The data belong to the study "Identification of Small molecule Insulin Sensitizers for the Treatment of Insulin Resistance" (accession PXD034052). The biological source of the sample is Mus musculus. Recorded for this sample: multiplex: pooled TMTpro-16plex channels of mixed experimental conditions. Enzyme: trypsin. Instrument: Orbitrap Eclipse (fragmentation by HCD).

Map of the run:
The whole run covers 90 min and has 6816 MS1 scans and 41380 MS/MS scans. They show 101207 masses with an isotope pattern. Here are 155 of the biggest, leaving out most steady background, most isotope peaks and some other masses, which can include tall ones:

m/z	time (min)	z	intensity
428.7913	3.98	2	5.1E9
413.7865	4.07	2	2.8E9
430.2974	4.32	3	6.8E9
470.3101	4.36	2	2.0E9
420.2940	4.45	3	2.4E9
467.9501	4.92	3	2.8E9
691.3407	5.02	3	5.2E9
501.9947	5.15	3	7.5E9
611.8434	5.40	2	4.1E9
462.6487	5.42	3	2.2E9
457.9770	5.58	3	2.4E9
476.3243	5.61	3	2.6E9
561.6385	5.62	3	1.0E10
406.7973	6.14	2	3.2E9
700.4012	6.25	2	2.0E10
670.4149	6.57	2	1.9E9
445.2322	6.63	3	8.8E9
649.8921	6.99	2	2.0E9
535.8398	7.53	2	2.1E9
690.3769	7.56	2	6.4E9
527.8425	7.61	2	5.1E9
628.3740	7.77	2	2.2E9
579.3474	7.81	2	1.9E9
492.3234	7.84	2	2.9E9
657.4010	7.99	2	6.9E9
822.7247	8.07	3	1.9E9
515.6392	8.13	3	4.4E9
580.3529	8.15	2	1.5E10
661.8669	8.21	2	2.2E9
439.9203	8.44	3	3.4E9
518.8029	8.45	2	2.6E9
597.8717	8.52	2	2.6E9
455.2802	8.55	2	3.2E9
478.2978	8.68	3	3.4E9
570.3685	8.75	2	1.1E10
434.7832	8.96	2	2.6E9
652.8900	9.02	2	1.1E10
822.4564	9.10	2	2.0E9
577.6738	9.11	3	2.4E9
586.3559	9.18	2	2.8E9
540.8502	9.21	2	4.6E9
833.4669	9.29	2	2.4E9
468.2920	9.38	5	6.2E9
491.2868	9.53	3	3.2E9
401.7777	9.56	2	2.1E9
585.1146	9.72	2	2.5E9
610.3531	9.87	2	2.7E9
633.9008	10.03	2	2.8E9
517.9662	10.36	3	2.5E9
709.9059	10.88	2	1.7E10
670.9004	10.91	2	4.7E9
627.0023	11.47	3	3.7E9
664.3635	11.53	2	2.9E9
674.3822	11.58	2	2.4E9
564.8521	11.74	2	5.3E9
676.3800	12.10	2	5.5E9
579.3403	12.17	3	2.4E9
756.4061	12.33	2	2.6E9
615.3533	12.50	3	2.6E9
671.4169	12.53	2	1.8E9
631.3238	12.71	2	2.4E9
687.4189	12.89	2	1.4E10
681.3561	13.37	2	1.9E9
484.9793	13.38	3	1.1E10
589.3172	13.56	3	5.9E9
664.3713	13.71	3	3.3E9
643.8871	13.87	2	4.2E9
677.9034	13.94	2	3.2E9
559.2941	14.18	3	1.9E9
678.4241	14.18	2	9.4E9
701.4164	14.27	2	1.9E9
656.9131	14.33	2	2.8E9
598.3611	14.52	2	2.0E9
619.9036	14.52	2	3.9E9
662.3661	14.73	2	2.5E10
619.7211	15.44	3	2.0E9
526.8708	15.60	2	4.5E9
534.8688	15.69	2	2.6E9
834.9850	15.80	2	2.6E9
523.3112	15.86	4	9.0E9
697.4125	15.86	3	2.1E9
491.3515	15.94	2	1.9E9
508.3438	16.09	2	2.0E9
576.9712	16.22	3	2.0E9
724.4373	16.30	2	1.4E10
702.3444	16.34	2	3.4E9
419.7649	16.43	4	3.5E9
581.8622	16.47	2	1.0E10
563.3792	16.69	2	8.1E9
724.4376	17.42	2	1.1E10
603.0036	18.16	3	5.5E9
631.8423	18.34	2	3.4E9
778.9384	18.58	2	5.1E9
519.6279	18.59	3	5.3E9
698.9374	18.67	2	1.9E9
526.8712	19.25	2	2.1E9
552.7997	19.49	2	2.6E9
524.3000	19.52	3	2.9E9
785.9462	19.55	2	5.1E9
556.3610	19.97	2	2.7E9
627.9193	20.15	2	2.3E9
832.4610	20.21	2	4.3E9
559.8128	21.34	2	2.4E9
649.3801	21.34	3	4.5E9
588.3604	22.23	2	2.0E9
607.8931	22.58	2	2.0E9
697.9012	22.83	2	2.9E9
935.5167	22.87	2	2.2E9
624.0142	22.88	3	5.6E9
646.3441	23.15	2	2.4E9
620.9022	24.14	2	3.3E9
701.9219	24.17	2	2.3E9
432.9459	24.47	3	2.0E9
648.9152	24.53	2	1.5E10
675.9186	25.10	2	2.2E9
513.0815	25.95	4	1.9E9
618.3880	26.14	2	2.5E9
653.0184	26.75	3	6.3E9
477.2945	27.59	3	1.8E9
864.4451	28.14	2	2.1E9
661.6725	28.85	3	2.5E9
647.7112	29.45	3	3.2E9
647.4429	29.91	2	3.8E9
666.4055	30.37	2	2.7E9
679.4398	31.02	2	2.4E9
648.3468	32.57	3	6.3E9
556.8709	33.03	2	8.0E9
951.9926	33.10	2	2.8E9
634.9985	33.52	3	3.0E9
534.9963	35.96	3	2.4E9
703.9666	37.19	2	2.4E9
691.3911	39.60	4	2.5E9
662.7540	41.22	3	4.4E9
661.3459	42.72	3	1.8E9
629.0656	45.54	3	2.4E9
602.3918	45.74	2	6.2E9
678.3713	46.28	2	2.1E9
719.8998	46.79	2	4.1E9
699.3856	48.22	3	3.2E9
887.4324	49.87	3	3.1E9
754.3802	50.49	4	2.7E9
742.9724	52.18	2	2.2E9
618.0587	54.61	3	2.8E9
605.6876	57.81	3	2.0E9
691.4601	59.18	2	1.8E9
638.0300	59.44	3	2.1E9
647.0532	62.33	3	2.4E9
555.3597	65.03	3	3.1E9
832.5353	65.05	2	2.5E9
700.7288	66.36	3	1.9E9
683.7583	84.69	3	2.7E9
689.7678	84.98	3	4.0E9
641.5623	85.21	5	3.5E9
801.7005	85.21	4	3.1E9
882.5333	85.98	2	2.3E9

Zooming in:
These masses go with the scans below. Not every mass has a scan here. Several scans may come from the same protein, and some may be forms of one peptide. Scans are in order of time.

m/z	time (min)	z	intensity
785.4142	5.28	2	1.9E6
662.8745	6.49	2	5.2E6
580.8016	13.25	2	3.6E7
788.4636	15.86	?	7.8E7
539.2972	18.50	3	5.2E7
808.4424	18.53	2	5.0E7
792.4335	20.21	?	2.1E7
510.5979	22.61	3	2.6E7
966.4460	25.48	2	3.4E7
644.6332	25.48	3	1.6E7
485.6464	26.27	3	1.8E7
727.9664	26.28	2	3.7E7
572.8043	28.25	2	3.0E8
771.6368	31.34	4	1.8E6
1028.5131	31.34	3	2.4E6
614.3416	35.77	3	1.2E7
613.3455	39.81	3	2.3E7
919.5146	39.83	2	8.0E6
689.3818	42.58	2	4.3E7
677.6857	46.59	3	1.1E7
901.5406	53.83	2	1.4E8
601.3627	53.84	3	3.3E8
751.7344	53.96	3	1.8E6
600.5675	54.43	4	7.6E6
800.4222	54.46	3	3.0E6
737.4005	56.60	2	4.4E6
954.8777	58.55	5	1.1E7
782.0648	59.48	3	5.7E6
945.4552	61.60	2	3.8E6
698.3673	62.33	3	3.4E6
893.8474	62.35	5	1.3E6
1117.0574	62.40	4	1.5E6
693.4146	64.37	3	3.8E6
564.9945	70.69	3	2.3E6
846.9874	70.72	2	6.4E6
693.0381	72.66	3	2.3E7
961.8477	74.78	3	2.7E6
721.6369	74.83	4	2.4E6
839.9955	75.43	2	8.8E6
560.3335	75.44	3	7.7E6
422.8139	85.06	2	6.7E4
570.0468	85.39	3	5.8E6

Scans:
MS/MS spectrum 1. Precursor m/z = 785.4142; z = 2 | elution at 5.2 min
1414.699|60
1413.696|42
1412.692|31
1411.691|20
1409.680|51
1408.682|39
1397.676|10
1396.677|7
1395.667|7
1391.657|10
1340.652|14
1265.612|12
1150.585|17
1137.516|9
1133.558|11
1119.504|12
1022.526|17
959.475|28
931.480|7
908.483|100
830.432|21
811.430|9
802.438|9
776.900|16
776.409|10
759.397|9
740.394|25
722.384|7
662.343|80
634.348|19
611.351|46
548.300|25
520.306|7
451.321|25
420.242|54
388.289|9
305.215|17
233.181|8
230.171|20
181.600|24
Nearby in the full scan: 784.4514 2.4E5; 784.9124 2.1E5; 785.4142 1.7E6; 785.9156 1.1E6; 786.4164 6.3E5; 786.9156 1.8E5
Assignments: 451.321 y1+ +K[+304.2071], 611.351 y2+ +C[+57.0215], 740.394 y3+ +E, 811.430 y4+ +A, 908.483 y5+ +P, 1022.526 y6+ +N, 1150.585 y7+ +Q, 420.242 b1+ +[+304.2071]-D, 548.300 b2+ +Q, 662.343 b3+ +N, 759.397 b4+ +P, 830.432 b5+ +A, 959.475 b6+ +E, 1119.504 b7+ +C[+57.0215], 722.384 y3-H2O+, 1133.558 y7-NH3+, 520.306 a2+, 634.348 a3+, 802.438 a5+, 931.480 a6+, 776.409 p-H2O++, 776.900 p-NH3++, 305.215 tag ion
Interpretation: [+304.2071]-DQNPAEC[+57.0215]K[+304.2071] - 99%

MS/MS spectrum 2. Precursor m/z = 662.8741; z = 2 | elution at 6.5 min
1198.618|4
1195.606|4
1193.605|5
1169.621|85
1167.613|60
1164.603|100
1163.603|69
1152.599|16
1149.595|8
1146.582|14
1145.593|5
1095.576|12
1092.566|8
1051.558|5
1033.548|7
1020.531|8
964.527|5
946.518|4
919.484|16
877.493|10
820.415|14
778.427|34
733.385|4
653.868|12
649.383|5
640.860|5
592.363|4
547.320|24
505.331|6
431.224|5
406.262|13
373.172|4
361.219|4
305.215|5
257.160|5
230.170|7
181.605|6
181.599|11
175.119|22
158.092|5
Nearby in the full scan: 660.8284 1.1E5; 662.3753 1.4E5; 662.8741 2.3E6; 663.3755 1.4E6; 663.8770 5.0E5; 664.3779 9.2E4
Assignments: 175.119 y1+ +R, 361.219 y3+ +SV, 547.320 y5+ +VS, 733.385 y7+ +GE, 820.415 y8+ +S, 919.484 y9+ +V, 406.262 b1+ +[+304.2071]-T, 505.331 b2+ +V, 592.363 b3+ +S, 649.383 b4+ +G, 778.427 b5+ +E, 877.493 b6+ +V, 964.527 b7+ +S, 1051.558 b8+ +S, 158.092 y1-NH3+, 257.160 y2-NH3+, 431.224 y4-NH3+, 946.518 b7-H2O+, 1033.548 b8-H2O+, 653.868 p-H2O++, 373.172 int(VSGE), 305.215 tag ion
Interpretation: [+304.2071]-TVSGEVSSVR - 99%

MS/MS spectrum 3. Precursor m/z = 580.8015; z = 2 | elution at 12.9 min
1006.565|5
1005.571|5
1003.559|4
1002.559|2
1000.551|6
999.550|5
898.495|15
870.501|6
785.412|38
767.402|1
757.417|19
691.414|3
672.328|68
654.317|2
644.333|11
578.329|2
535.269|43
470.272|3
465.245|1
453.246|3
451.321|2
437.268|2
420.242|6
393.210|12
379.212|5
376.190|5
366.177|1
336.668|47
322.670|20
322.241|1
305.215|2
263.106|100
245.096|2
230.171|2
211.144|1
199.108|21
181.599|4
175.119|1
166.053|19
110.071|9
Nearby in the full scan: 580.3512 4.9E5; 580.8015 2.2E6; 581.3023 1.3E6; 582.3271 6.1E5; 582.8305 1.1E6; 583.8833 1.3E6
Assignments: 166.053 y1+ +M[+15.9949], 263.106 y2+ +P, 376.190 y3+ +L, 420.242 b1+ +[+304.2071]-D, 535.269 b2+ +D, 672.328 b3+ +H, 785.412 b4+ +L, 393.210 b4++, 898.495 b5+ +L, 199.108 y2-CH4SO+, 245.096 y2-H2O+, 654.317 b3-H2O+, 767.402 b4-H2O+, 644.333 a3+, 757.417 a4+, 870.501 a5+, 211.144 int(LP), 366.177 int(DHL), 110.071 immonium H, 305.215 tag ion
Interpretation: [+304.2071]-DDHLLPM[+15.9949] - 99%

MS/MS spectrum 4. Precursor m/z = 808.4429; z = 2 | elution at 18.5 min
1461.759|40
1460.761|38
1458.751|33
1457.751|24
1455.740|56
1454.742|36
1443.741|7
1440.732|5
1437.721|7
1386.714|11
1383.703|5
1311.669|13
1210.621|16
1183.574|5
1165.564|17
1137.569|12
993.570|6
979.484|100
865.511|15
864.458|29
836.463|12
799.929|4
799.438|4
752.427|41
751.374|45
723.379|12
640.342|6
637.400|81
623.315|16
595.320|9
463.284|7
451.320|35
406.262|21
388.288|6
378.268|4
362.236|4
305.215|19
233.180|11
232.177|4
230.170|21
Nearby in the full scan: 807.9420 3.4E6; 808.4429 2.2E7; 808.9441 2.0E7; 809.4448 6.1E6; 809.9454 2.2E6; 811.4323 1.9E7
Assignments: 451.320 y1+ +K[+304.2071], 637.400 y2+ +W, 752.427 y3+ +D, 865.511 y4+ +I, 993.570 y5+ +Q, 1210.621 y7+ +GC[+57.0215], 406.262 b1+ +[+304.2071]-T, 463.284 b2+ +G, 623.315 b3+ +C[+57.0215], 751.374 b4+ +Q, 864.458 b5+ +I, 979.484 b6+ +D, 1165.564 b7+ +W, 378.268 a1+, 595.320 a3+, 723.379 a4+, 836.463 a5+, 1137.569 a7+, 799.438 p-H2O++, 799.929 p-NH3++, 305.215 tag ion
Interpretation: [+304.2071]-TGC[+57.0215]QIDWK[+304.2071] - 99%

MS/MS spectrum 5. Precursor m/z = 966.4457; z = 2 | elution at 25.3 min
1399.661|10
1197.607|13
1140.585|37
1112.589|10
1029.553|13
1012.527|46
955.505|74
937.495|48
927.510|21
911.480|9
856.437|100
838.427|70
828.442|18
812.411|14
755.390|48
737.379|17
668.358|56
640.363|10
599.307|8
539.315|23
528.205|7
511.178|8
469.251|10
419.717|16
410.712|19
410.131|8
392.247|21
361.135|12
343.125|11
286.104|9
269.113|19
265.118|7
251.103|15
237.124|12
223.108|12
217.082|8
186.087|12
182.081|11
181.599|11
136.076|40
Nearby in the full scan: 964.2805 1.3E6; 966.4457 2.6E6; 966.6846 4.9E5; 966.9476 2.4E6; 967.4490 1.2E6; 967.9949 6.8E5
Assignments: 182.081 y1+ +Y, 269.113 y2+ +S, 392.247 b1+ +[+304.2071]-S, 539.315 b2+ +F, 668.358 b3+ +E, 755.390 b4+ +S, 856.437 b5+ +T, 955.505 b6+ +V, 1012.527 b7+ +G, 1140.585 b8+ +Q, 1197.607 b9+ +G, 1399.661 b11+ +SD, 251.103 y2-H2O+, 737.379 b4-H2O+, 838.427 b5-H2O+, 937.495 b6-H2O+, 640.363 a3+, 828.442 a5+, 927.510 a6+, 1112.589 a8+, 186.087 int(GQ), 217.082 int(ES), 237.124 int(TY-CO), 265.118 int(TY), 361.135 int(GSDT), 136.076 immonium Y
Interpretation: [+304.2071]-SFESTVGQGSDTYSY - 99%

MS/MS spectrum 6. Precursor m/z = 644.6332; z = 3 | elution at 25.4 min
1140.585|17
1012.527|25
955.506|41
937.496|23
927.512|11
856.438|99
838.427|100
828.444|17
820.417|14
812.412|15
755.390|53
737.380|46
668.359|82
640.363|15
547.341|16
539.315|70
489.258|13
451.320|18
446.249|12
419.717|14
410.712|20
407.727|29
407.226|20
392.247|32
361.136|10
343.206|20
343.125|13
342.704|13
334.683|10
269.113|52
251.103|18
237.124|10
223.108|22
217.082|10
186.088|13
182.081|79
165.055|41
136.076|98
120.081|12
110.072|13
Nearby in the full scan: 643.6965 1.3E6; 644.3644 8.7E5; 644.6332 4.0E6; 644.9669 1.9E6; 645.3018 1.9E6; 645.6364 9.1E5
The same neutral mass as scan 5, at another charge and at about the same time. Recurring here: that scan's b3+, b4+, b5+, b6+, b7+, b8+, y1+ and y2+.
Assignments: 182.081 y1+ +Y, 269.113 y2+ +S, 392.247 b1+ +[+304.2071]-S, 539.315 b2+ +F, 668.359 b3+ +E, 755.390 b4+ +S, 856.438 b5+ +T, 955.506 b6+ +V, 1012.527 b7+ +G, 1140.585 b8+ +Q, 251.103 y2-H2O+, 737.380 b4-H2O+, 838.427 b5-H2O+, 937.496 b6-H2O+, 640.363 a3+, 828.444 a5+, 927.512 a6+, 186.088 int(GQ), 217.082 int(ES), 361.136 int(GSDT), 120.081 immonium F, 136.076 immonium Y
Interpretation: [+304.2071]-SFESTVGQGSDTYSY - 99%

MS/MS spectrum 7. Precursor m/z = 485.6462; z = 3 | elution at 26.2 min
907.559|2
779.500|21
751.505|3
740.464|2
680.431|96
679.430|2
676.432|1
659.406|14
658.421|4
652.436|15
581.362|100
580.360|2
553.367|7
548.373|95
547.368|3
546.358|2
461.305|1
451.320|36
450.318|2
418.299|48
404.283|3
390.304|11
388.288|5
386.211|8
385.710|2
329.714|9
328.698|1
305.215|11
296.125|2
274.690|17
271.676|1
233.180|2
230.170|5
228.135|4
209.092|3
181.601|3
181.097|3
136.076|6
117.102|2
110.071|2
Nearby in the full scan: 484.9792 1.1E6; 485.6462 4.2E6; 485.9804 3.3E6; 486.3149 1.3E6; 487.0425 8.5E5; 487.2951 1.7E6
Assignments: 451.320 y1+ +K[+304.2071], 548.373 y2+ +P, 274.690 y2++, 676.432 y3+ +Q, 418.299 b1+ +[+304.2071]-I, 581.362 b2+ +Y, 680.431 b3+ +V, 779.500 b4+ +V, 907.559 b5+ +Q, 658.421 y3-H2O+, 659.406 y3-NH3+, 390.304 a1+, 553.367 a2+, 652.436 a3+, 751.505 a4+, 228.135 int(VQ), 136.076 immonium Y, 305.215 tag ion
Interpretation: [+304.2071]-IYVVQPK[+304.2071] - 99%

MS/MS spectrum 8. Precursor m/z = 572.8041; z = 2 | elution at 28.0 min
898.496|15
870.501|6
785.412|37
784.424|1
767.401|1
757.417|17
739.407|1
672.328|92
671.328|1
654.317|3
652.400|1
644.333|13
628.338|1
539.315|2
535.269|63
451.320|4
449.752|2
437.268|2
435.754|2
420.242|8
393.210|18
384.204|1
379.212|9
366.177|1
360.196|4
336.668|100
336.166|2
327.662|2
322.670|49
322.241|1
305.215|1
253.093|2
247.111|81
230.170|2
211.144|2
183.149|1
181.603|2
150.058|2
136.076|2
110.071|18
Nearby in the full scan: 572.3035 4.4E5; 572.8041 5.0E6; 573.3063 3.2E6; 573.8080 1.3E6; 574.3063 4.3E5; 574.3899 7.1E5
Relative to scan 3, the neutral mass is about 15.99 Da lighter. Shared peaks include that scan's b1+, b2+, b3+, b4+, b4++ and b5+. Moved by the same mass: scan 3's y1+ to 150.058, y2+ to 247.111, y3+ to 360.196.
Assignments: 150.058 y1+ +M, 247.111 y2+ +P, 360.196 y3+ +L, 420.242 b1+ +[+304.2071]-D, 535.269 b2+ +D, 672.328 b3+ +H, 785.412 b4+ +L, 393.210 b4++, 898.496 b5+ +L, 449.752 b5++, 654.317 b3-H2O+, 767.401 b4-H2O+, 384.204 b4-H2O++, 644.333 a3+, 757.417 a4+, 870.501 a5+, 183.149 int(LP-CO), 211.144 int(LP), 253.093 int(DH), 366.177 int(DHL), 110.071 immonium H, 305.215 tag ion
Interpretation: [+304.2071]-DDHLLPM - 98%

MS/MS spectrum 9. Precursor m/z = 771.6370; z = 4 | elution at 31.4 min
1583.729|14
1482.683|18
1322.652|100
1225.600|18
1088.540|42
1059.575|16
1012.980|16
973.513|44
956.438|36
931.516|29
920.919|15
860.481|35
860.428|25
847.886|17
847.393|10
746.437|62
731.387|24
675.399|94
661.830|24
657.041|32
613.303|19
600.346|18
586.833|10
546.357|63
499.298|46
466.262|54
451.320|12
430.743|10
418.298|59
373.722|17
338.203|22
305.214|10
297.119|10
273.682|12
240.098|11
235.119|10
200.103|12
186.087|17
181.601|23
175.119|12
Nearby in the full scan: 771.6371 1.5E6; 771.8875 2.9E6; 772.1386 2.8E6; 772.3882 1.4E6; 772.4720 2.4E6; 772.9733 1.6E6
Assignments: 175.119 y1+ +R, 499.298 y4+ +PVQ, 600.346 y5+ +T, 731.387 y6+ +M, 860.428 y7+ +E, 973.513 y8+ +L, 1088.540 y9+ +D, 1225.600 y10+ +H, 613.303 y10++, 1322.652 y11+ +P, 661.830 y11++, 1482.683 y12+ +C[+57.0215], 1583.729 y13+ +T, 920.919 y15++ +EQ, 956.438 y16++ +A, 1012.980 y17++ +L, 418.298 b1+ +[+304.2071]-L, 546.357 b2+ +Q, 675.399 b3+ +E, 746.437 b4+ +A, 860.481 b5+ +N, 931.516 b6+ +A, 1059.575 b7+ +Q, 847.393 y14-H2O++, 847.886 y14-NH3++, 186.087 int(AN), 200.103 int(AQ), 235.119 int(PH), 305.214 tag ion
Interpretation: [+304.2071]-LQEANAQLAEQTC[+57.0215]PHDLEMTPVQR - 99%

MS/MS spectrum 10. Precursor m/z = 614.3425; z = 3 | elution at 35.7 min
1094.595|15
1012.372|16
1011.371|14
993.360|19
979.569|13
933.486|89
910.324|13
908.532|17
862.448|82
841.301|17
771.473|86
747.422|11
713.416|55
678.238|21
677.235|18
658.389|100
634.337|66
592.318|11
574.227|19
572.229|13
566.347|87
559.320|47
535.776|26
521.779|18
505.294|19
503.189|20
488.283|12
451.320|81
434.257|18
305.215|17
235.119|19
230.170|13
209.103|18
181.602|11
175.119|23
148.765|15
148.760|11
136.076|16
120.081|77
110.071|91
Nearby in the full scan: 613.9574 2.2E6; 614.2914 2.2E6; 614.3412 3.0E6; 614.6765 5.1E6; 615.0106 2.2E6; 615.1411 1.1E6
Assignments: 175.119 y1+ +R, 488.283 y4+ +LAE, 559.320 y5+ +A, 658.389 y6+ +V, 771.473 y7+ +L, 908.532 y8+ +H, 979.569 y9+ +A, 1094.595 y10+ +D, 434.257 b1+ +[+304.2071]-E, 505.294 b2+ +A, 634.337 b3+ +E, 747.422 b4+ +I, 862.448 b5+ +D, 933.486 b6+ +A, 535.776 b7++ +H, 592.318 b8++ +L, 209.103 int(AH), 110.071 immonium H, 305.215 tag ion
Interpretation: [+304.2071]-EAEIDAHLVALAER - 99%

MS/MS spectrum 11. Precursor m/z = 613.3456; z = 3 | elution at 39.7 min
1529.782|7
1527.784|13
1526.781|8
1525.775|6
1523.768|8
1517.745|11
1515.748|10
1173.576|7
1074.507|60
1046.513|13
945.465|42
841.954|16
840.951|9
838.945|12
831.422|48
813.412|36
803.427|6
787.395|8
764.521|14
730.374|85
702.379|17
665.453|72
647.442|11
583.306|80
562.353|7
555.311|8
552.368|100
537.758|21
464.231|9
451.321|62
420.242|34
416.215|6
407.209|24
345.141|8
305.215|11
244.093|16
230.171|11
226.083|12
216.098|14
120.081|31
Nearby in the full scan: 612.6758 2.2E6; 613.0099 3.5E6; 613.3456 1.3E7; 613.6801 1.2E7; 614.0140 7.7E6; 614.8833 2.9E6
Assignments: 451.321 y1+ +K[+304.2071], 552.368 y2+ +T, 665.453 y3+ +L, 764.521 y4+ +V, 420.242 b1+ +[+304.2071]-D, 583.306 b2+ +Y, 730.374 b3+ +F, 831.422 b4+ +T, 945.465 b5+ +N, 1074.507 b6+ +E, 1173.576 b7+ +V, 647.442 y3-H2O+, 813.412 b4-H2O+, 555.311 a2+, 702.379 a3+, 803.427 a4+, 1046.513 a6+, 216.098 int(TN), 226.083 int(NE-H2O), 244.093 int(NE), 345.141 int(TNE), 120.081 immonium F, 305.215 tag ion
Interpretation: [+304.2071]-DYFTNEVLTK[+304.2071] - 99%

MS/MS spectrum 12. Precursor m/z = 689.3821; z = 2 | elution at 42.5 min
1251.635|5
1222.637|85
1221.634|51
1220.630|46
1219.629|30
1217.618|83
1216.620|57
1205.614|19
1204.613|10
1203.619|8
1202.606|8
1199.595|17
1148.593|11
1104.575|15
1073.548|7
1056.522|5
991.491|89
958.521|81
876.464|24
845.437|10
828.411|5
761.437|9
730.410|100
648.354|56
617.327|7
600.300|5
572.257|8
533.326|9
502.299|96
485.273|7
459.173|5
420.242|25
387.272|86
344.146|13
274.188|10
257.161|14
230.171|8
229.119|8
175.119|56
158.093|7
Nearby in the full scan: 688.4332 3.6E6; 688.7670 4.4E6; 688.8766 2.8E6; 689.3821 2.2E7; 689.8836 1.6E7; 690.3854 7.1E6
Assignments: 175.119 y1+ +R, 274.188 y2+ +V, 387.272 y3+ +I, 502.299 y4+ +D, 617.327 y5+ +D, 730.410 y6+ +L, 845.437 y7+ +D, 958.521 y8+ +L, 420.242 b1+ +[+304.2071]-D, 533.326 b2+ +L, 648.354 b3+ +D, 761.437 b4+ +L, 876.464 b5+ +D, 991.491 b6+ +D, 1104.575 b7+ +I, 158.093 y1-NH3+, 257.161 y2-NH3+, 485.273 y4-NH3+, 600.300 y5-NH3+, 828.411 y7-NH3+, 229.119 int(LD), 344.146 int(DLD), 459.173 int(DLDD)
Interpretation: [+304.2071]-DLDLDDIVR - 99%

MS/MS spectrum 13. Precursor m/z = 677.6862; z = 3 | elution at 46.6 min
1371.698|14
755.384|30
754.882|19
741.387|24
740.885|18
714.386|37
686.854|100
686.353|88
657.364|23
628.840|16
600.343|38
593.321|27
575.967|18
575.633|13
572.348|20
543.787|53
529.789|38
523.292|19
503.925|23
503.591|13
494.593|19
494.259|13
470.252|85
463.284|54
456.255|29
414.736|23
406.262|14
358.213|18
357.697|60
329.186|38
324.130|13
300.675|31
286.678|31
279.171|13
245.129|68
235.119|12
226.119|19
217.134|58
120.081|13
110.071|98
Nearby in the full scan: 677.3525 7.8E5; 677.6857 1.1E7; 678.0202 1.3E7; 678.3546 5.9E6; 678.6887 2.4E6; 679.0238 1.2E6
Assignments: 279.171 y2+ +LF, 523.292 y4+ +PF, 406.262 b1+ +[+304.2071]-T, 463.284 b2+ +G, 600.343 b3+ +H, 300.675 b3++, 657.364 b4+ +G, 329.186 b4++, 714.386 b5+ +G, 357.697 b5++, 470.252 b7++ +PQ, 543.787 b8++ +F, 593.321 b9++ +V, 628.840 b10++ +A, 1371.698 b11+ +D, 686.353 b11++, 754.882 b12++ +H, 572.348 a3+, 217.134 int(PF-CO), 226.119 int(PQ), 235.119 int(HP), 245.129 int(PF), 324.130 int(ADH), 358.213 int(PFL), 110.071 immonium H, 120.081 immonium F, 686.854 b11++ 13C, 755.384 b12++ 13C
Interpretation: [+304.2071]-TGHGGPQFVADHPFLF - 99%

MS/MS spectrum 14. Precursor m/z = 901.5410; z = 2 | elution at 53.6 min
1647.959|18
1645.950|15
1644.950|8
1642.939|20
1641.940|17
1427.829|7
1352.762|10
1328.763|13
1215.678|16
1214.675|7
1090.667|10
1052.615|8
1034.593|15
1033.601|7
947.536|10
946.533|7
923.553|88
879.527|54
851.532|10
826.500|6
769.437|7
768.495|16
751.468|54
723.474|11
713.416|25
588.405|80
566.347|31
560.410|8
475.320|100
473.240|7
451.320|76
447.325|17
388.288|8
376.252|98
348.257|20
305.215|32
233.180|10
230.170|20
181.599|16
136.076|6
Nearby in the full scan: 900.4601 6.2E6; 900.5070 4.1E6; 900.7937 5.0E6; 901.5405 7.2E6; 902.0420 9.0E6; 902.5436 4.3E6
Assignments: 451.320 y1+ +K[+304.2071], 566.347 y2+ +D, 713.416 y3+ +F, 826.500 y4+ +L, 923.553 y5+ +P, 1214.675 y7+ +YQ, 376.252 b1+ +[+304.2071]-A, 475.320 b2+ +V, 588.405 b3+ +L, 751.468 b4+ +Y, 879.527 b5+ +Q, 1033.601 y6-H2O+, 1034.593 y6-NH3+, 348.257 a1+, 447.325 a2+, 560.410 a3+, 723.474 a4+, 851.532 a5+, 473.240 int(PLFD), 136.076 immonium Y, 305.215 tag ion
Interpretation: [+304.2071]-AVLYQPLFDK[+304.2071] - 99%

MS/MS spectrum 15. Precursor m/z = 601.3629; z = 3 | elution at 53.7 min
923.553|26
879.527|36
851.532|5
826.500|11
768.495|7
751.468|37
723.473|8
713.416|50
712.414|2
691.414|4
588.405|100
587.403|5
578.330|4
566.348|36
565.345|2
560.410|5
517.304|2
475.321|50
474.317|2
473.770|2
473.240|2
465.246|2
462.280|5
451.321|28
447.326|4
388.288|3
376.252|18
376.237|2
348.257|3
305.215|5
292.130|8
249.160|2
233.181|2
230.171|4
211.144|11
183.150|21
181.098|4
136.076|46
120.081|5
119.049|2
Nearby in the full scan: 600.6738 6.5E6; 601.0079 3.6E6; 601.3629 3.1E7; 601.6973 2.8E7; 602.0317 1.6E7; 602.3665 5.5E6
The same neutral mass as scan 14, in a different charge state and at about the same time. Shared peaks include that scan's b3+, b4+, b5+, y1+, y2+, y3+, y4+ and y5+.
Assignments: 451.321 y1+ +K[+304.2071], 566.348 y2+ +D, 713.416 y3+ +F, 826.500 y4+ +L, 923.553 y5+ +P, 462.280 y5++, 376.252 b1+ +[+304.2071]-A, 475.321 b2+ +V, 588.405 b3+ +L, 751.468 b4+ +Y, 879.527 b5+ +Q, 517.304 y6-H2O++, 348.257 a1+, 447.326 a2+, 560.410 a3+, 723.473 a4+, 851.532 a5+, 183.150 int(PL-CO), 211.144 int(PL), 292.130 int(YQ), 473.240 int(PLFD), 120.081 immonium F, 136.076 immonium Y, 305.215 tag ion
Interpretation: [+304.2071]-AVLYQPLFDK[+304.2071] - 99%

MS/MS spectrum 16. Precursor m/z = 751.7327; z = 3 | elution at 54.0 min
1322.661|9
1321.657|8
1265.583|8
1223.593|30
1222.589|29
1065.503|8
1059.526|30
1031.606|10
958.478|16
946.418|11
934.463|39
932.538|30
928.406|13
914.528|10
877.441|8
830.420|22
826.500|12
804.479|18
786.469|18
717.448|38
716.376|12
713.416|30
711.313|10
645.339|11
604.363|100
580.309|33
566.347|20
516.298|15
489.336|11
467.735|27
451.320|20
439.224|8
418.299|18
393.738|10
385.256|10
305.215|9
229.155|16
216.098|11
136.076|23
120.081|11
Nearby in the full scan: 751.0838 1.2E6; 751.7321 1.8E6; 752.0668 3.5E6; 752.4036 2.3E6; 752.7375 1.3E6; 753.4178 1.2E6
Assignments: 229.155 y2+ +PL, 385.256 y3+ +R, 516.298 y4+ +M, 645.339 y5+ +E, 716.376 y6+ +A, 830.420 y7+ +N, 958.478 y8+ +Q, 1059.526 y9+ +T, 1222.589 y10+ +Y, 1321.657 y11+ +V, 418.299 b1+ +[+304.2071]-I, 489.336 b2+ +A, 604.363 b3+ +D, 717.448 b4+ +I, 804.479 b5+ +S, 932.538 b6+ +Q, 1031.606 b7+ +V, 786.469 b5-H2O+, 914.528 b6-H2O+, 216.098 int(SQ), 136.076 immonium Y, 305.215 tag ion, 1223.593 y10+ 13C, 1322.661 y11+ 13C
Interpretation: [+304.2071]-IADISQVYTQNAEMRPL - 99%

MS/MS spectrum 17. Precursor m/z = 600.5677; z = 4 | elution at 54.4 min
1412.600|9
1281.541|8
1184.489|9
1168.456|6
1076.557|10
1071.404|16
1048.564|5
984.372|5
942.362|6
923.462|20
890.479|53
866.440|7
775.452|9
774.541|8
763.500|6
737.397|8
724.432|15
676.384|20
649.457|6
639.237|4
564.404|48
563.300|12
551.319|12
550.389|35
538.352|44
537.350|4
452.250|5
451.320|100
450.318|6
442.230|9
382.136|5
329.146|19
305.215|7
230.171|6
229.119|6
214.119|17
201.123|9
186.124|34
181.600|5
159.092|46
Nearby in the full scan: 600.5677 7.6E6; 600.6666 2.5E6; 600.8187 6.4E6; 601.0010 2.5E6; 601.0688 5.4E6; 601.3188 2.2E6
Assignments: 451.320 y1+ +K[+304.2071], 564.404 y2+ +L, 774.541 y4+ +PI, 214.119 b2+ +NV, 329.146 b3+ +D, 442.230 b4+ +L, 186.124 a2+, 382.136 int(EHD), 305.215 tag ion
Interpretation: NVDLLSDMVQEHDEPILK[+304.2071] - 90%

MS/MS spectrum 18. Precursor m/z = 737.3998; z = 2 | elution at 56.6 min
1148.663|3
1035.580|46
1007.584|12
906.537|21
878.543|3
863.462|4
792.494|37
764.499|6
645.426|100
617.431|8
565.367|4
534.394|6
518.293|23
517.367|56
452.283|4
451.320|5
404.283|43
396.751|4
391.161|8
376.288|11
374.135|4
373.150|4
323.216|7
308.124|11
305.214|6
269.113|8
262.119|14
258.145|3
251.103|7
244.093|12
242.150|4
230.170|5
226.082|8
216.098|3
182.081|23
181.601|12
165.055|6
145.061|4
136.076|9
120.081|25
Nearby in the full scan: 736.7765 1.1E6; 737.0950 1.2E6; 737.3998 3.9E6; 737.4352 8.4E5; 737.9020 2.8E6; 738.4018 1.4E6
Assignments: 182.081 y1+ +Y, 269.113 y2+ +S, 404.283 b1+ +[+304.2071]-V, 517.367 b2+ +L, 645.426 b3+ +Q, 792.494 b4+ +F, 906.537 b5+ +N, 1035.580 b6+ +E, 1148.663 b7+ +I, 251.103 y2-H2O+, 308.124 y3-H2O+, 376.288 a1+, 617.431 a3+, 764.499 a4+, 878.543 a5+, 1007.584 a6+, 145.061 int(GS), 216.098 int(NE-CO), 226.082 int(NE-H2O), 242.150 int(LQ), 244.093 int(NE), 258.145 int(IGS), 262.119 int(FN), 373.150 int(FNE-H2O), 391.161 int(FNE), 120.081 immonium F, 136.076 immonium Y, 305.214 tag ion
Interpretation: [+304.2071]-VLQFNEIGSY - 99%

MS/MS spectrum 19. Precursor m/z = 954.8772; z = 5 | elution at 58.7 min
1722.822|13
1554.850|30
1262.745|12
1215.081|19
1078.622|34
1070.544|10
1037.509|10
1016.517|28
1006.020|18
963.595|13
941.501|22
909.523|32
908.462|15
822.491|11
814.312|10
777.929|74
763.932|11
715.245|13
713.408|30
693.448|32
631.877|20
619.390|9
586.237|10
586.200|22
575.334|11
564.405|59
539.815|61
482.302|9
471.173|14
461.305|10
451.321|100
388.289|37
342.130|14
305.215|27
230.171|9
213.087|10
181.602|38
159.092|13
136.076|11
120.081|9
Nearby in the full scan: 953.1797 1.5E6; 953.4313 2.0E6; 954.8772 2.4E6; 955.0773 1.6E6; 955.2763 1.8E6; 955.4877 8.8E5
Assignments: 451.321 y1+ +K[+304.2071], 564.405 y2+ +L, 693.448 y3+ +E, 822.491 y4+ +E, 909.523 y5+ +S, 1722.822 y12+, 963.595 b5+, 482.302 b5++, 1078.622 b6+ +N[+0.9840], 539.815 b6++, 575.334 b7++ +A, 1262.745 b8+ +I, 631.877 b8++, 713.408 b9++ +Y, 1554.850 b10+ +E, 777.929 b10++, 941.501 b13++ +PTE, 1006.020 b14++ +E, 1070.544 b15++ +E, 1215.081 b17++ +C[+57.0215]E, 1016.517 b19+++ +WK[+304.2071], 213.087 int(PD), 342.130 int(PDE), 471.173 int(PDEE), 586.200 int(PDEED), 586.237 int(PTEEE), 619.390 int(WK[+304.2071]), 715.245 int(PDEEDE), 908.462 int(C[+57.0215]EWK[+304.2071]), 120.081 immonium F, 136.076 immonium Y, 159.092 immonium W, 305.215 tag ion
Interpretation: [+304.2071]-RFEIIN[+0.9840]AIYEPTEEEC[+57.0215]EWK[+304.2071]PDEEDEVSEELK[+304.2071] via the M+1 peak - 90%

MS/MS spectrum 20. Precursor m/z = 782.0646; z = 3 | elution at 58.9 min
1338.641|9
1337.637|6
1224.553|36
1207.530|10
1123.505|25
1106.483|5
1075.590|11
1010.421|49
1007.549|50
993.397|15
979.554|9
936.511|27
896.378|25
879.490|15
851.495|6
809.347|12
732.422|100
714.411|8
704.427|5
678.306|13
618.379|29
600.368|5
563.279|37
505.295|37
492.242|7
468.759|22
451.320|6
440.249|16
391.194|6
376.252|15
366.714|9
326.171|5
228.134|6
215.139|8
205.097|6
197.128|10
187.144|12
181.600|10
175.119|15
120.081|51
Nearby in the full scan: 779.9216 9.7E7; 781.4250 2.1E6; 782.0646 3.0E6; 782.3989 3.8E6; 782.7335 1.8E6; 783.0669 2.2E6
Assignments: 175.119 y1+ +R, 391.194 y3+ +SE, 492.242 y4+ +T, 563.279 y5+ +A, 678.306 y6+ +D, 809.347 y7+ +M, 896.378 y8+ +S, 1010.421 y9+ +N, 1123.505 y10+ +L, 1224.553 y11+ +T, 1337.637 y12+ +I, 376.252 b1+ +[+304.2071]-A, 505.295 b2+ +E, 618.379 b3+ +L, 732.422 b4+ +N, 879.490 b5+ +F, 936.511 b6+ +G, 1007.549 b7+ +A, 993.397 y9-NH3+, 1106.483 y10-NH3+, 1207.530 y11-NH3+, 600.368 b3-H2O+, 714.411 b4-H2O+, 704.427 a4+, 851.495 a5+, 979.554 a7+, 187.144 int(IT-CO), 197.128 int(IT-H2O), 205.097 int(FG), 215.139 int(IT), 228.134 int(LN), 120.081 immonium F, 1338.641 y12+ 13C
Interpretation: [+304.2071]-AELNFGAITLNSMDATSER - 99%

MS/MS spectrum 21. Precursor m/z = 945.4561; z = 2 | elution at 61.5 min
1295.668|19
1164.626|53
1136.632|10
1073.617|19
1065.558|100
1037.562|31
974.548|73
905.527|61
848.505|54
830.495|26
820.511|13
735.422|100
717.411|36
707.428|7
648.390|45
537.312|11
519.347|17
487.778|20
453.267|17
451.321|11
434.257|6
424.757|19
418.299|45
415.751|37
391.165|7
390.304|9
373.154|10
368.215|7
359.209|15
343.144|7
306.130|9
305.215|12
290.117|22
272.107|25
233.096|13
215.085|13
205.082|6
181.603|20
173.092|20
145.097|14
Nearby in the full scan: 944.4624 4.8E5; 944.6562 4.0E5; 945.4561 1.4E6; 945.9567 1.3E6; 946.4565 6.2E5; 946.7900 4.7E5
Assignments: 205.082 y2+ +AD, 306.130 y3+ +T, 418.299 b1+ +[+304.2071]-I, 519.347 b2+ +T, 648.390 b3+ +E, 735.422 b4+ +S, 848.505 b5+ +I, 905.527 b6+ +G, 1065.558 b7+ +C[+57.0215], 1164.626 b8+ +V, 1295.668 b9+ +M, 717.411 b4-H2O+, 830.495 b5-H2O+, 390.304 a1+, 707.428 a4+, 820.511 a5+, 1037.562 a7+, 1136.632 a8+, 145.097 int(TA-CO), 173.092 int(TA), 215.085 int(MT-H2O), 233.096 int(MT), 272.107 int(MTG-H2O), 290.117 int(MTG), 391.165 int(TGMT), 305.215 tag ion
Interpretation: [+304.2071]-ITESIGC[+57.0215]VMTGMTAD - 99%

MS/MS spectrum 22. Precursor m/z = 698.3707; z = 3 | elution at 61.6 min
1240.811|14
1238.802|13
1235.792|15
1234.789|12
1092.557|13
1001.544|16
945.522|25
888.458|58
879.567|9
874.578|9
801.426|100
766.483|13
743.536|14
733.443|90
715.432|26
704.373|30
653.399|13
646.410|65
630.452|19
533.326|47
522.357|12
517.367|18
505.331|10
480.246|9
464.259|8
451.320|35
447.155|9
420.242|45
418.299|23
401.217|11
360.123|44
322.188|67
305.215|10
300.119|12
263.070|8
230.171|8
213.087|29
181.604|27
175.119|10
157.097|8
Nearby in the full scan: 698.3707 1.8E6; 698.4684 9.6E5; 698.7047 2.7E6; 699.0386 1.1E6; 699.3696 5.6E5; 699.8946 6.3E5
Assignments: 175.119 y1+ +R, 322.188 y2+ +F, 704.373 y6+, 801.426 y7+ +P, 401.217 y7++, 888.458 y8+ +S, 1001.544 y9+ +I, 420.242 b1+ +[+304.2071]-D, 533.326 b2+ +I, 646.410 b3+ +L, 733.443 b4+ +S, 945.522 b6+ +PD, 1092.557 b7+ +M[+15.9949], 715.432 b4-H2O+, 505.331 a2+, 213.087 int(PD), 263.070 int(DM[+15.9949]), 300.119 int(SPD), 360.123 int(PDM[+15.9949]), 447.155 int(SPDM[+15.9949]), 480.246 int(PPLGD), 305.215 tag ion
Interpretation: [+304.2071]-DILSPDM[+15.9949]ISPPLGDFR - 99%

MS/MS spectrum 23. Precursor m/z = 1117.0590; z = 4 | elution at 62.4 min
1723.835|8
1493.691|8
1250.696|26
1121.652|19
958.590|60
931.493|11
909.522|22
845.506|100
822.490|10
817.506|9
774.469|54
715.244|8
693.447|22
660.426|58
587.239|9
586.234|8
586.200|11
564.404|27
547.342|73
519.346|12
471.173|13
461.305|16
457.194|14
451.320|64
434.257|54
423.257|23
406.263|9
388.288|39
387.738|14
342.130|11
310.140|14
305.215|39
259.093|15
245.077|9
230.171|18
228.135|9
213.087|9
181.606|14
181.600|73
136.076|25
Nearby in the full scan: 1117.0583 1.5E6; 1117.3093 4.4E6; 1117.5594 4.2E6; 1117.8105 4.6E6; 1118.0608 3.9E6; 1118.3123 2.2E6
Assignments: 451.320 y1+ +K[+304.2071], 564.404 y2+ +L, 693.447 y3+ +E, 822.490 y4+ +E, 909.522 y5+ +S, 434.257 b1+ +[+304.2071]-E, 547.342 b2+ +I, 660.426 b3+ +I, 774.469 b4+ +N, 845.506 b5+ +A, 958.590 b6+ +I, 1121.652 b7+ +Y, 1250.696 b8+ +E, 406.263 a1+, 519.346 a2+, 817.506 a5+, 213.087 int(PD), 228.135 int(IN), 245.077 int(DE), 259.093 int(EE), 342.130 int(PDE), 457.194 int(EPTE), 471.173 int(PDEE), 586.200 int(PDEED), 586.234 int(PTEEE), 715.244 int(PDEEDE), 136.076 immonium Y, 305.215 tag ion
Interpretation: [+304.2071]-EIINAIYEPTEEEC[+57.0215]EWK[+304.2071]PDEEDEVSEELK[+304.2071] - 90%

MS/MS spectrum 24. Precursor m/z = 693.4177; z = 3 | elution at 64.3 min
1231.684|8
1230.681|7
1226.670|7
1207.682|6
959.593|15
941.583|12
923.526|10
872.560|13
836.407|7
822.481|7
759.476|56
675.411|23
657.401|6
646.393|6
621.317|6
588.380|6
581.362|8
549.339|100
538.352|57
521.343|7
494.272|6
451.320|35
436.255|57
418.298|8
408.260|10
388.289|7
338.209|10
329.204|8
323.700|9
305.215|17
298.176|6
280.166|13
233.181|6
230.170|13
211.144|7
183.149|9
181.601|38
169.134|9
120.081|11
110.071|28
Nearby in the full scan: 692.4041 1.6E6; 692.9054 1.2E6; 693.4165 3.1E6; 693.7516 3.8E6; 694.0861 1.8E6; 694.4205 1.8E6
Assignments: 451.320 y1+ +K[+304.2071], 538.352 y2+ +S, 675.411 y3+ +H, 338.209 y3++, 822.481 y4+ +F, 923.526 y5+ +T, 436.255 b1+ +[+304.2071]-M, 549.339 b2+ +L, 646.393 b3+ +P, 759.476 b4+ +L, 872.560 b5+ +L, 959.593 b6+ +S, 657.401 y3-H2O+, 329.204 y3-H2O++, 941.583 b6-H2O+, 408.260 a1+, 521.343 a2+, 183.149 int(LP-CO), 211.144 int(LP), 280.166 int(LSP-H2O), 298.176 int(LSP), 110.071 immonium H, 120.081 immonium F, 305.215 tag ion
Interpretation: [+304.2071]-MLPLLSPVTFHSK[+304.2071] - 99%

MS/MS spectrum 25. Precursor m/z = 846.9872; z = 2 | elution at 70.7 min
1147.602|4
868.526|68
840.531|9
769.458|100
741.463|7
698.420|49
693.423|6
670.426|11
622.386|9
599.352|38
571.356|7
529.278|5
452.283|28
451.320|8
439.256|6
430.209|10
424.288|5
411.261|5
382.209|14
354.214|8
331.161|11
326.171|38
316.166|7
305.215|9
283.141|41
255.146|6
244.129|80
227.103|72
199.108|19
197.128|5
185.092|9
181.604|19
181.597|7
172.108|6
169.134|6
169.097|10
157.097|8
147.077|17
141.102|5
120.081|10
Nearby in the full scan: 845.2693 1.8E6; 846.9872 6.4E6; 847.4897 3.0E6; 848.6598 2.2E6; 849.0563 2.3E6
Assignments: 147.077 y1+ +Q, 244.129 y2+ +P, 331.161 y3+ +S, 452.283 b1+ +[+304.2071]-F, 599.352 b2+ +F, 698.420 b3+ +V, 769.458 b4+ +A, 868.526 b5+ +V, 227.103 y2-NH3+, 424.288 a1+, 571.356 a2+, 670.426 a3+, 741.463 a4+, 840.531 a5+, 157.097 int(SP-CO), 169.134 int(VP-CO), 185.092 int(SP), 197.128 int(VP), 283.141 int(PGQ), 382.209 int(VPGQ), 120.081 immonium F, 305.215 tag ion
Interpretation: [+304.2071]-FFVAVPGQVISPQ - 99%

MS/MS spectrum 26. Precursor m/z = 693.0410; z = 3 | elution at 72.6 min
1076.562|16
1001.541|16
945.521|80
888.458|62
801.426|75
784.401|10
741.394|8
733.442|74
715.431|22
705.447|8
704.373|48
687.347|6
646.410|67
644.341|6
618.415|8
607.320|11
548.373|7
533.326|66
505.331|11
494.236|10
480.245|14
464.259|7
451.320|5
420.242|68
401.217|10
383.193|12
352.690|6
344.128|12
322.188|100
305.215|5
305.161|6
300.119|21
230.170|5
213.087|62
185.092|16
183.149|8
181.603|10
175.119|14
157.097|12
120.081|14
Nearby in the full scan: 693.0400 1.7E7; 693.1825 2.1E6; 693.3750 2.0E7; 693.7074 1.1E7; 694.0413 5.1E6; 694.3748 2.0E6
Compared with scan 22, the neutral mass is about 15.99 Da lighter. Recurring here: that scan's b6+, y1+, y2+, y6+, y7+, y7++, y8+ and y9+. Moved by the same mass: that scan's b7+ to 1076.562.
Assignments: 175.119 y1+ +R, 322.188 y2+ +F, 494.236 y4+ +GD, 607.320 y5+ +L, 704.373 y6+ +P, 352.690 y6++, 801.426 y7+ +P, 401.217 y7++, 888.458 y8+ +S, 1001.541 y9+ +I, 420.242 b1+ +[+304.2071]-D, 533.326 b2+ +I, 646.410 b3+ +L, 733.442 b4+ +S, 945.521 b6+ +PD, 1076.562 b7+ +M, 305.161 y2-NH3+, 687.347 y6-NH3+, 784.401 y7-NH3+, 715.431 b4-H2O+, 505.331 a2+, 618.415 a3+, 705.447 a4+, 157.097 int(SP-CO), 185.092 int(SP), 213.087 int(PD), 300.119 int(SPD), 344.128 int(PDM), 383.193 int(PLGD), 480.245 int(PPLGD), 120.081 immonium F, 305.215 tag ion
Interpretation: [+304.2071]-DILSPDMISPPLGDFR - 99%

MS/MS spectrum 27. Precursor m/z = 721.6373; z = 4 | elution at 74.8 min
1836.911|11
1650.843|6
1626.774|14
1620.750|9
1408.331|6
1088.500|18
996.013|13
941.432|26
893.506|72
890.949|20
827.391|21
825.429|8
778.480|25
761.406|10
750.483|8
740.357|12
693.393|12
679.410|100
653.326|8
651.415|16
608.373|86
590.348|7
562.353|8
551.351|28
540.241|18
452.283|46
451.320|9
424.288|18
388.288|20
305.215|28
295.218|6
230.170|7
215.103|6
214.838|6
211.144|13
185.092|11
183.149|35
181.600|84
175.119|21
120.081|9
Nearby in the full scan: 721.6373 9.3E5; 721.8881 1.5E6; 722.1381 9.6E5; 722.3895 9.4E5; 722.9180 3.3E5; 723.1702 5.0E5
Assignments: 175.119 y1+ +R, 540.241 y4+ +SYD, 653.326 y5+ +I, 740.357 y6+ +S, 827.391 y7+ +S, 941.432 y8+ +N, 1088.500 y9+ +F, 825.429 y11++ +EK[+304.2071], 890.949 y12++ +M, 996.013 y14++ +PI, 452.283 b1+ +[+304.2071]-F, 551.351 b2+ +V, 608.373 b3+ +G, 679.410 b4+ +A, 778.480 b5+ +V, 893.506 b6+ +D, 424.288 a1+, 651.415 a4+, 750.483 a5+, 183.149 int(PI-CO), 211.144 int(PI), 215.103 int(VD), 562.353 int(EK[+304.2071]), 693.393 int(MEK[+304.2071]), 120.081 immonium F, 305.215 tag ion
Interpretation: [+304.2071]-FVGAVDPIMEK[+304.2071]FNSSISYDR - 99%

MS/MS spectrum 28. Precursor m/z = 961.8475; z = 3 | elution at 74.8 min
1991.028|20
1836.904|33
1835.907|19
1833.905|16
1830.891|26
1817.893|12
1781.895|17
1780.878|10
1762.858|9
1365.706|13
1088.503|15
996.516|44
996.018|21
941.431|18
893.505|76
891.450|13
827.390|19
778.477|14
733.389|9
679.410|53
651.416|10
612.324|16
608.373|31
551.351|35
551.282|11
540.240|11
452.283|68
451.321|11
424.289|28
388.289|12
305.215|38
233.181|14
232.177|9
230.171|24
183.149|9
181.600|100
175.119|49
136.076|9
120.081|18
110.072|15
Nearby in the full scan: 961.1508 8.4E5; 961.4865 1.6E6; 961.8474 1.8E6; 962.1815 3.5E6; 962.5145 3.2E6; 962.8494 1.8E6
The same neutral mass as scan 27, at another charge and at about the same time. Shared peaks include scan 27's b5+, b6+, y1+, y4+, y7+, y8+, y9+ and y14++.
Assignments: 175.119 y1+ +R, 540.240 y4+ +SYD, 827.390 y7+ +SSI, 941.431 y8+ +N, 1088.503 y9+ +F, 1780.878 y12+ +MEK[+304.2071], 1991.028 y14+ +PI, 996.018 y14++, 452.283 b1+ +[+304.2071]-F, 551.351 b2+ +V, 608.373 b3+ +G, 679.410 b4+ +A, 778.477 b5+ +V, 893.505 b6+ +D, 424.289 a1+, 651.416 a4+, 120.081 immonium F, 136.076 immonium Y, 305.215 tag ion, 996.516 y14++ 13C, 1781.895 y12+ 13C
Interpretation: [+304.2071]-FVGAVDPIMEK[+304.2071]FNSSISYDR - 99%

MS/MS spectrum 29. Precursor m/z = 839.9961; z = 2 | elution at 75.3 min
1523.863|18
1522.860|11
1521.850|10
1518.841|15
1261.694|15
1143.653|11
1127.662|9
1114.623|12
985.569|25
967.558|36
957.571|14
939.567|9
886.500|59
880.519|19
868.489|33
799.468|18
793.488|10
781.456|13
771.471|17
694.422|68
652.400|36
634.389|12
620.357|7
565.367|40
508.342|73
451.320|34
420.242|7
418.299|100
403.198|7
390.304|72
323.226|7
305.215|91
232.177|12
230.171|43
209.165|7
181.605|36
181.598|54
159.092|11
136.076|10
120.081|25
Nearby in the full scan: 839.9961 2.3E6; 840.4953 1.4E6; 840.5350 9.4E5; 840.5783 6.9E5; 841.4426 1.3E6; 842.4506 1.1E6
Assignments: 451.320 y1+ +K[+304.2071], 508.342 y2+ +G, 694.422 y3+ +W, 793.488 y4+ +V, 880.519 y5+ +S, 1114.623 y7+ +SF, 1261.694 y8+ +F, 418.299 b1+ +[+304.2071]-I, 565.367 b2+ +F, 652.400 b3+ +S, 799.468 b4+ +F, 886.500 b5+ +S, 985.569 b6+ +V, 634.389 b3-H2O+, 781.456 b4-H2O+, 868.489 b5-H2O+, 967.558 b6-H2O+, 390.304 a1+, 771.471 a4+, 957.571 a6+, 120.081 immonium F, 159.092 immonium W, 305.215 tag ion
Interpretation: [+304.2071]-IFSFSVWGK[+304.2071] - 99%

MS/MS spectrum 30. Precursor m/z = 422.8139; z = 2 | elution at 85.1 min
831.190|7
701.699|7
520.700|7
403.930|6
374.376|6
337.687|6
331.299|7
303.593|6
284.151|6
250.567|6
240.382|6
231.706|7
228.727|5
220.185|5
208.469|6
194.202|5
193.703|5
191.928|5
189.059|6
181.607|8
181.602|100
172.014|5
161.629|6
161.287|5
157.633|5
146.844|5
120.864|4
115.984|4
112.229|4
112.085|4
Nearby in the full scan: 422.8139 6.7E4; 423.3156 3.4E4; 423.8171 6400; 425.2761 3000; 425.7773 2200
Assignments: -
Interpretation: unassigned

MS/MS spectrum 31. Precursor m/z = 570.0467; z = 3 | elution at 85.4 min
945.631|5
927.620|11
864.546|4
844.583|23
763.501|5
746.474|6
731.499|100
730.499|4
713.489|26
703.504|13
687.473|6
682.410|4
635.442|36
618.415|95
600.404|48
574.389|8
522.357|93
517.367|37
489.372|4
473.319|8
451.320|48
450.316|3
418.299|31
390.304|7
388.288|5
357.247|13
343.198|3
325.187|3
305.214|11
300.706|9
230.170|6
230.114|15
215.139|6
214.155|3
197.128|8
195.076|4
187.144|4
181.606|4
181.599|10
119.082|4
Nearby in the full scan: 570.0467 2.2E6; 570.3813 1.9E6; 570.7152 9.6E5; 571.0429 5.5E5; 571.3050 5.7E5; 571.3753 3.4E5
Assignments: 451.320 y1+ +K[+304.2071], 522.357 y2+ +A, 635.442 y3+ +L, 763.501 y4+ +Q, 864.546 y5+ +T, 418.299 b1+ +[+304.2071]-L, 517.367 b2+ +V, 618.415 b3+ +T, 731.499 b4+ +L, 844.583 b5+ +I, 945.631 b6+ +T, 746.474 y4-NH3+, 600.404 b3-H2O+, 713.489 b4-H2O+, 927.620 b6-H2O+, 390.304 a1+, 489.372 a2+, 703.504 a4+, 187.144 int(TL-CO), 197.128 int(TL-H2O), 215.139 int(TL), 230.114 int(TQ), 325.187 int(ITQ-H2O), 343.198 int(ITQ), 305.214 tag ion
Interpretation: [+304.2071]-LVTLITQLAK[+304.2071] - 99%

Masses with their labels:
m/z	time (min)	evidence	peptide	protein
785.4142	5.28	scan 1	[+304.2071]-DQNPAEC[+57.0215]K[+304.2071]	Nap1l1
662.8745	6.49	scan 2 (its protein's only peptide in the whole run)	[+304.2071]-TVSGEVSSVR	Ppp4r2 (rests on one peptide)
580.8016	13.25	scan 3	[+304.2071]-DDHLLPM[+15.9949]	M6pr
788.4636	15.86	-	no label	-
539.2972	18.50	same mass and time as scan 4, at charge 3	[+304.2071]-TGC[+57.0215]QIDWK[+304.2071]	Nap1l1
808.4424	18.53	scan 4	[+304.2071]-TGC[+57.0215]QIDWK[+304.2071]	Nap1l1
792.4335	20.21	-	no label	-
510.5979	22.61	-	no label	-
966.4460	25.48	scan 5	[+304.2071]-SFESTVGQGSDTYSY	M6pr
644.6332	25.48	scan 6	[+304.2071]-SFESTVGQGSDTYSY	M6pr
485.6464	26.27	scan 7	[+304.2071]-IYVVQPK[+304.2071]	Spag9
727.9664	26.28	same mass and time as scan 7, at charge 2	[+304.2071]-IYVVQPK[+304.2071]	Spag9
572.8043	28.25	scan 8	[+304.2071]-DDHLLPM	M6pr
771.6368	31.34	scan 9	[+304.2071]-LQEANAQLAEQTC[+57.0215]PHDLEMTPVQR	Llgl1
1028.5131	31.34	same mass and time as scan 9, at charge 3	[+304.2071]-LQEANAQLAEQTC[+57.0215]PHDLEMTPVQR	Llgl1
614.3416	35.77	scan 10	[+304.2071]-EAEIDAHLVALAER	Psma6
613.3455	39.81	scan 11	[+304.2071]-DYFTNEVLTK[+304.2071]	Nap1l1
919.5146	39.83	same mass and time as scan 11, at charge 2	[+304.2071]-DYFTNEVLTK[+304.2071]	Nap1l1
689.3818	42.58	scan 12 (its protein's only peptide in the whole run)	[+304.2071]-DLDLDDIVR	Npr3 (rests on one peptide)
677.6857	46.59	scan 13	[+304.2071]-TGHGGPQFVADHPFLF	Serpinb2
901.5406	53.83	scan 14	[+304.2071]-AVLYQPLFDK[+304.2071]	Nap1l1
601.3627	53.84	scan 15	[+304.2071]-AVLYQPLFDK[+304.2071]	Nap1l1
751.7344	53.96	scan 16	[+304.2071]-IADISQVYTQNAEMRPL	Psma6
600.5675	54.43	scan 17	NVDLLSDMVQEHDEPILK[+304.2071]	Nap1l1
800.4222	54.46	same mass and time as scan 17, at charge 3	NVDLLSDMVQEHDEPILK[+304.2071]	Nap1l1
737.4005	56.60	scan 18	[+304.2071]-VLQFNEIGSY	Serpinb2
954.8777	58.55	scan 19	[+304.2071]-RFEIIN[+0.9840]AIYEPTEEEC[+57.0215]EWK[+304.2071]PDEEDEVSEELK[+304.2071] via the M+1 peak	Nap1l1
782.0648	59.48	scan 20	[+304.2071]-AELNFGAITLNSMDATSER	Asl
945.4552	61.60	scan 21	[+304.2071]-ITESIGC[+57.0215]VMTGMTAD	Psma6
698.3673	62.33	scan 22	[+304.2071]-DILSPDM[+15.9949]ISPPLGDFR	Cdc42ep3
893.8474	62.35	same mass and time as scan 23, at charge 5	[+304.2071]-EIINAIYEPTEEEC[+57.0215]EWK[+304.2071]PDEEDEVSEELK[+304.2071]	Nap1l1
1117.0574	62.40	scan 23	[+304.2071]-EIINAIYEPTEEEC[+57.0215]EWK[+304.2071]PDEEDEVSEELK[+304.2071]	Nap1l1
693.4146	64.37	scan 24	[+304.2071]-MLPLLSPVTFHSK[+304.2071]	Cdc42ep3
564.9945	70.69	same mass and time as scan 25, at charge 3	[+304.2071]-FFVAVPGQVISPQ	Spag9
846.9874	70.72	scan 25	[+304.2071]-FFVAVPGQVISPQ	Spag9
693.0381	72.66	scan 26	[+304.2071]-DILSPDMISPPLGDFR	Cdc42ep3
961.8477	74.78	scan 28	[+304.2071]-FVGAVDPIMEK[+304.2071]FNSSISYDR	Asl
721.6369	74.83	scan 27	[+304.2071]-FVGAVDPIMEK[+304.2071]FNSSISYDR	Asl
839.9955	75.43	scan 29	[+304.2071]-IFSFSVWGK[+304.2071]	Bcap29
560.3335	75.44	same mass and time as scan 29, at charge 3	[+304.2071]-IFSFSVWGK[+304.2071]	Bcap29
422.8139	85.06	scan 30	no label	-
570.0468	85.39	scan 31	[+304.2071]-LVTLITQLAK[+304.2071]	Bcap29

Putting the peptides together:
- Scans 1, 4, 11, 14, 15, 17, 19 and 23: 7 peptides of Nucleosome assembly protein 1-like 1 (Nap1l1, P28656). These scans cover residues 107-147, 177-194, 222-231, 256-263 and 382-389 of its 391 residues.
- Scans 3, 5, 6 and 8: 2 peptides of Cation-dependent mannose-6-phosphate receptor (M6pr, P24668). These scans cover residues 60-74 and 272-278 of its 278 residues.
- Scans 7 and 25: 2 peptides of C-Jun-amino-terminal kinase-interacting protein 4 (Spag9, Q58A65). These scans cover residues 1068-1074 and 1228-1240 of its 1321 residues.
- Scans 10, 16 and 21: 3 peptides of Proteasome subunit alpha type-6 (Psma6, Q9QUM9). These scans cover residues 72-86, 118-134 and 232-245 of its 246 residues.
- Scans 13 and 18: 2 peptides of Plasminogen activator inhibitor 2, macrophage (Serpinb2, P12388). These scans cover residues 57-66 and 381-396 of its 415 residues.
- Scans 20, 27 and 28: 2 peptides of Argininosuccinate lyase (Asl, Q91YI0). These scans cover residues 13-32 and 218-236 of its 464 residues.
- Scans 22, 24 and 26: 2 peptides of Cdc42 effector protein 3 (Cdc42ep3, Q9CQC5). These scans cover residues 24-39 and 119-131 of its 254 residues.
- Scans 29 and 31: 2 peptides of B-cell receptor-associated protein 29 (Bcap29, Q61334). These scans cover residues 35-43 and 120-129 of its 240 residues.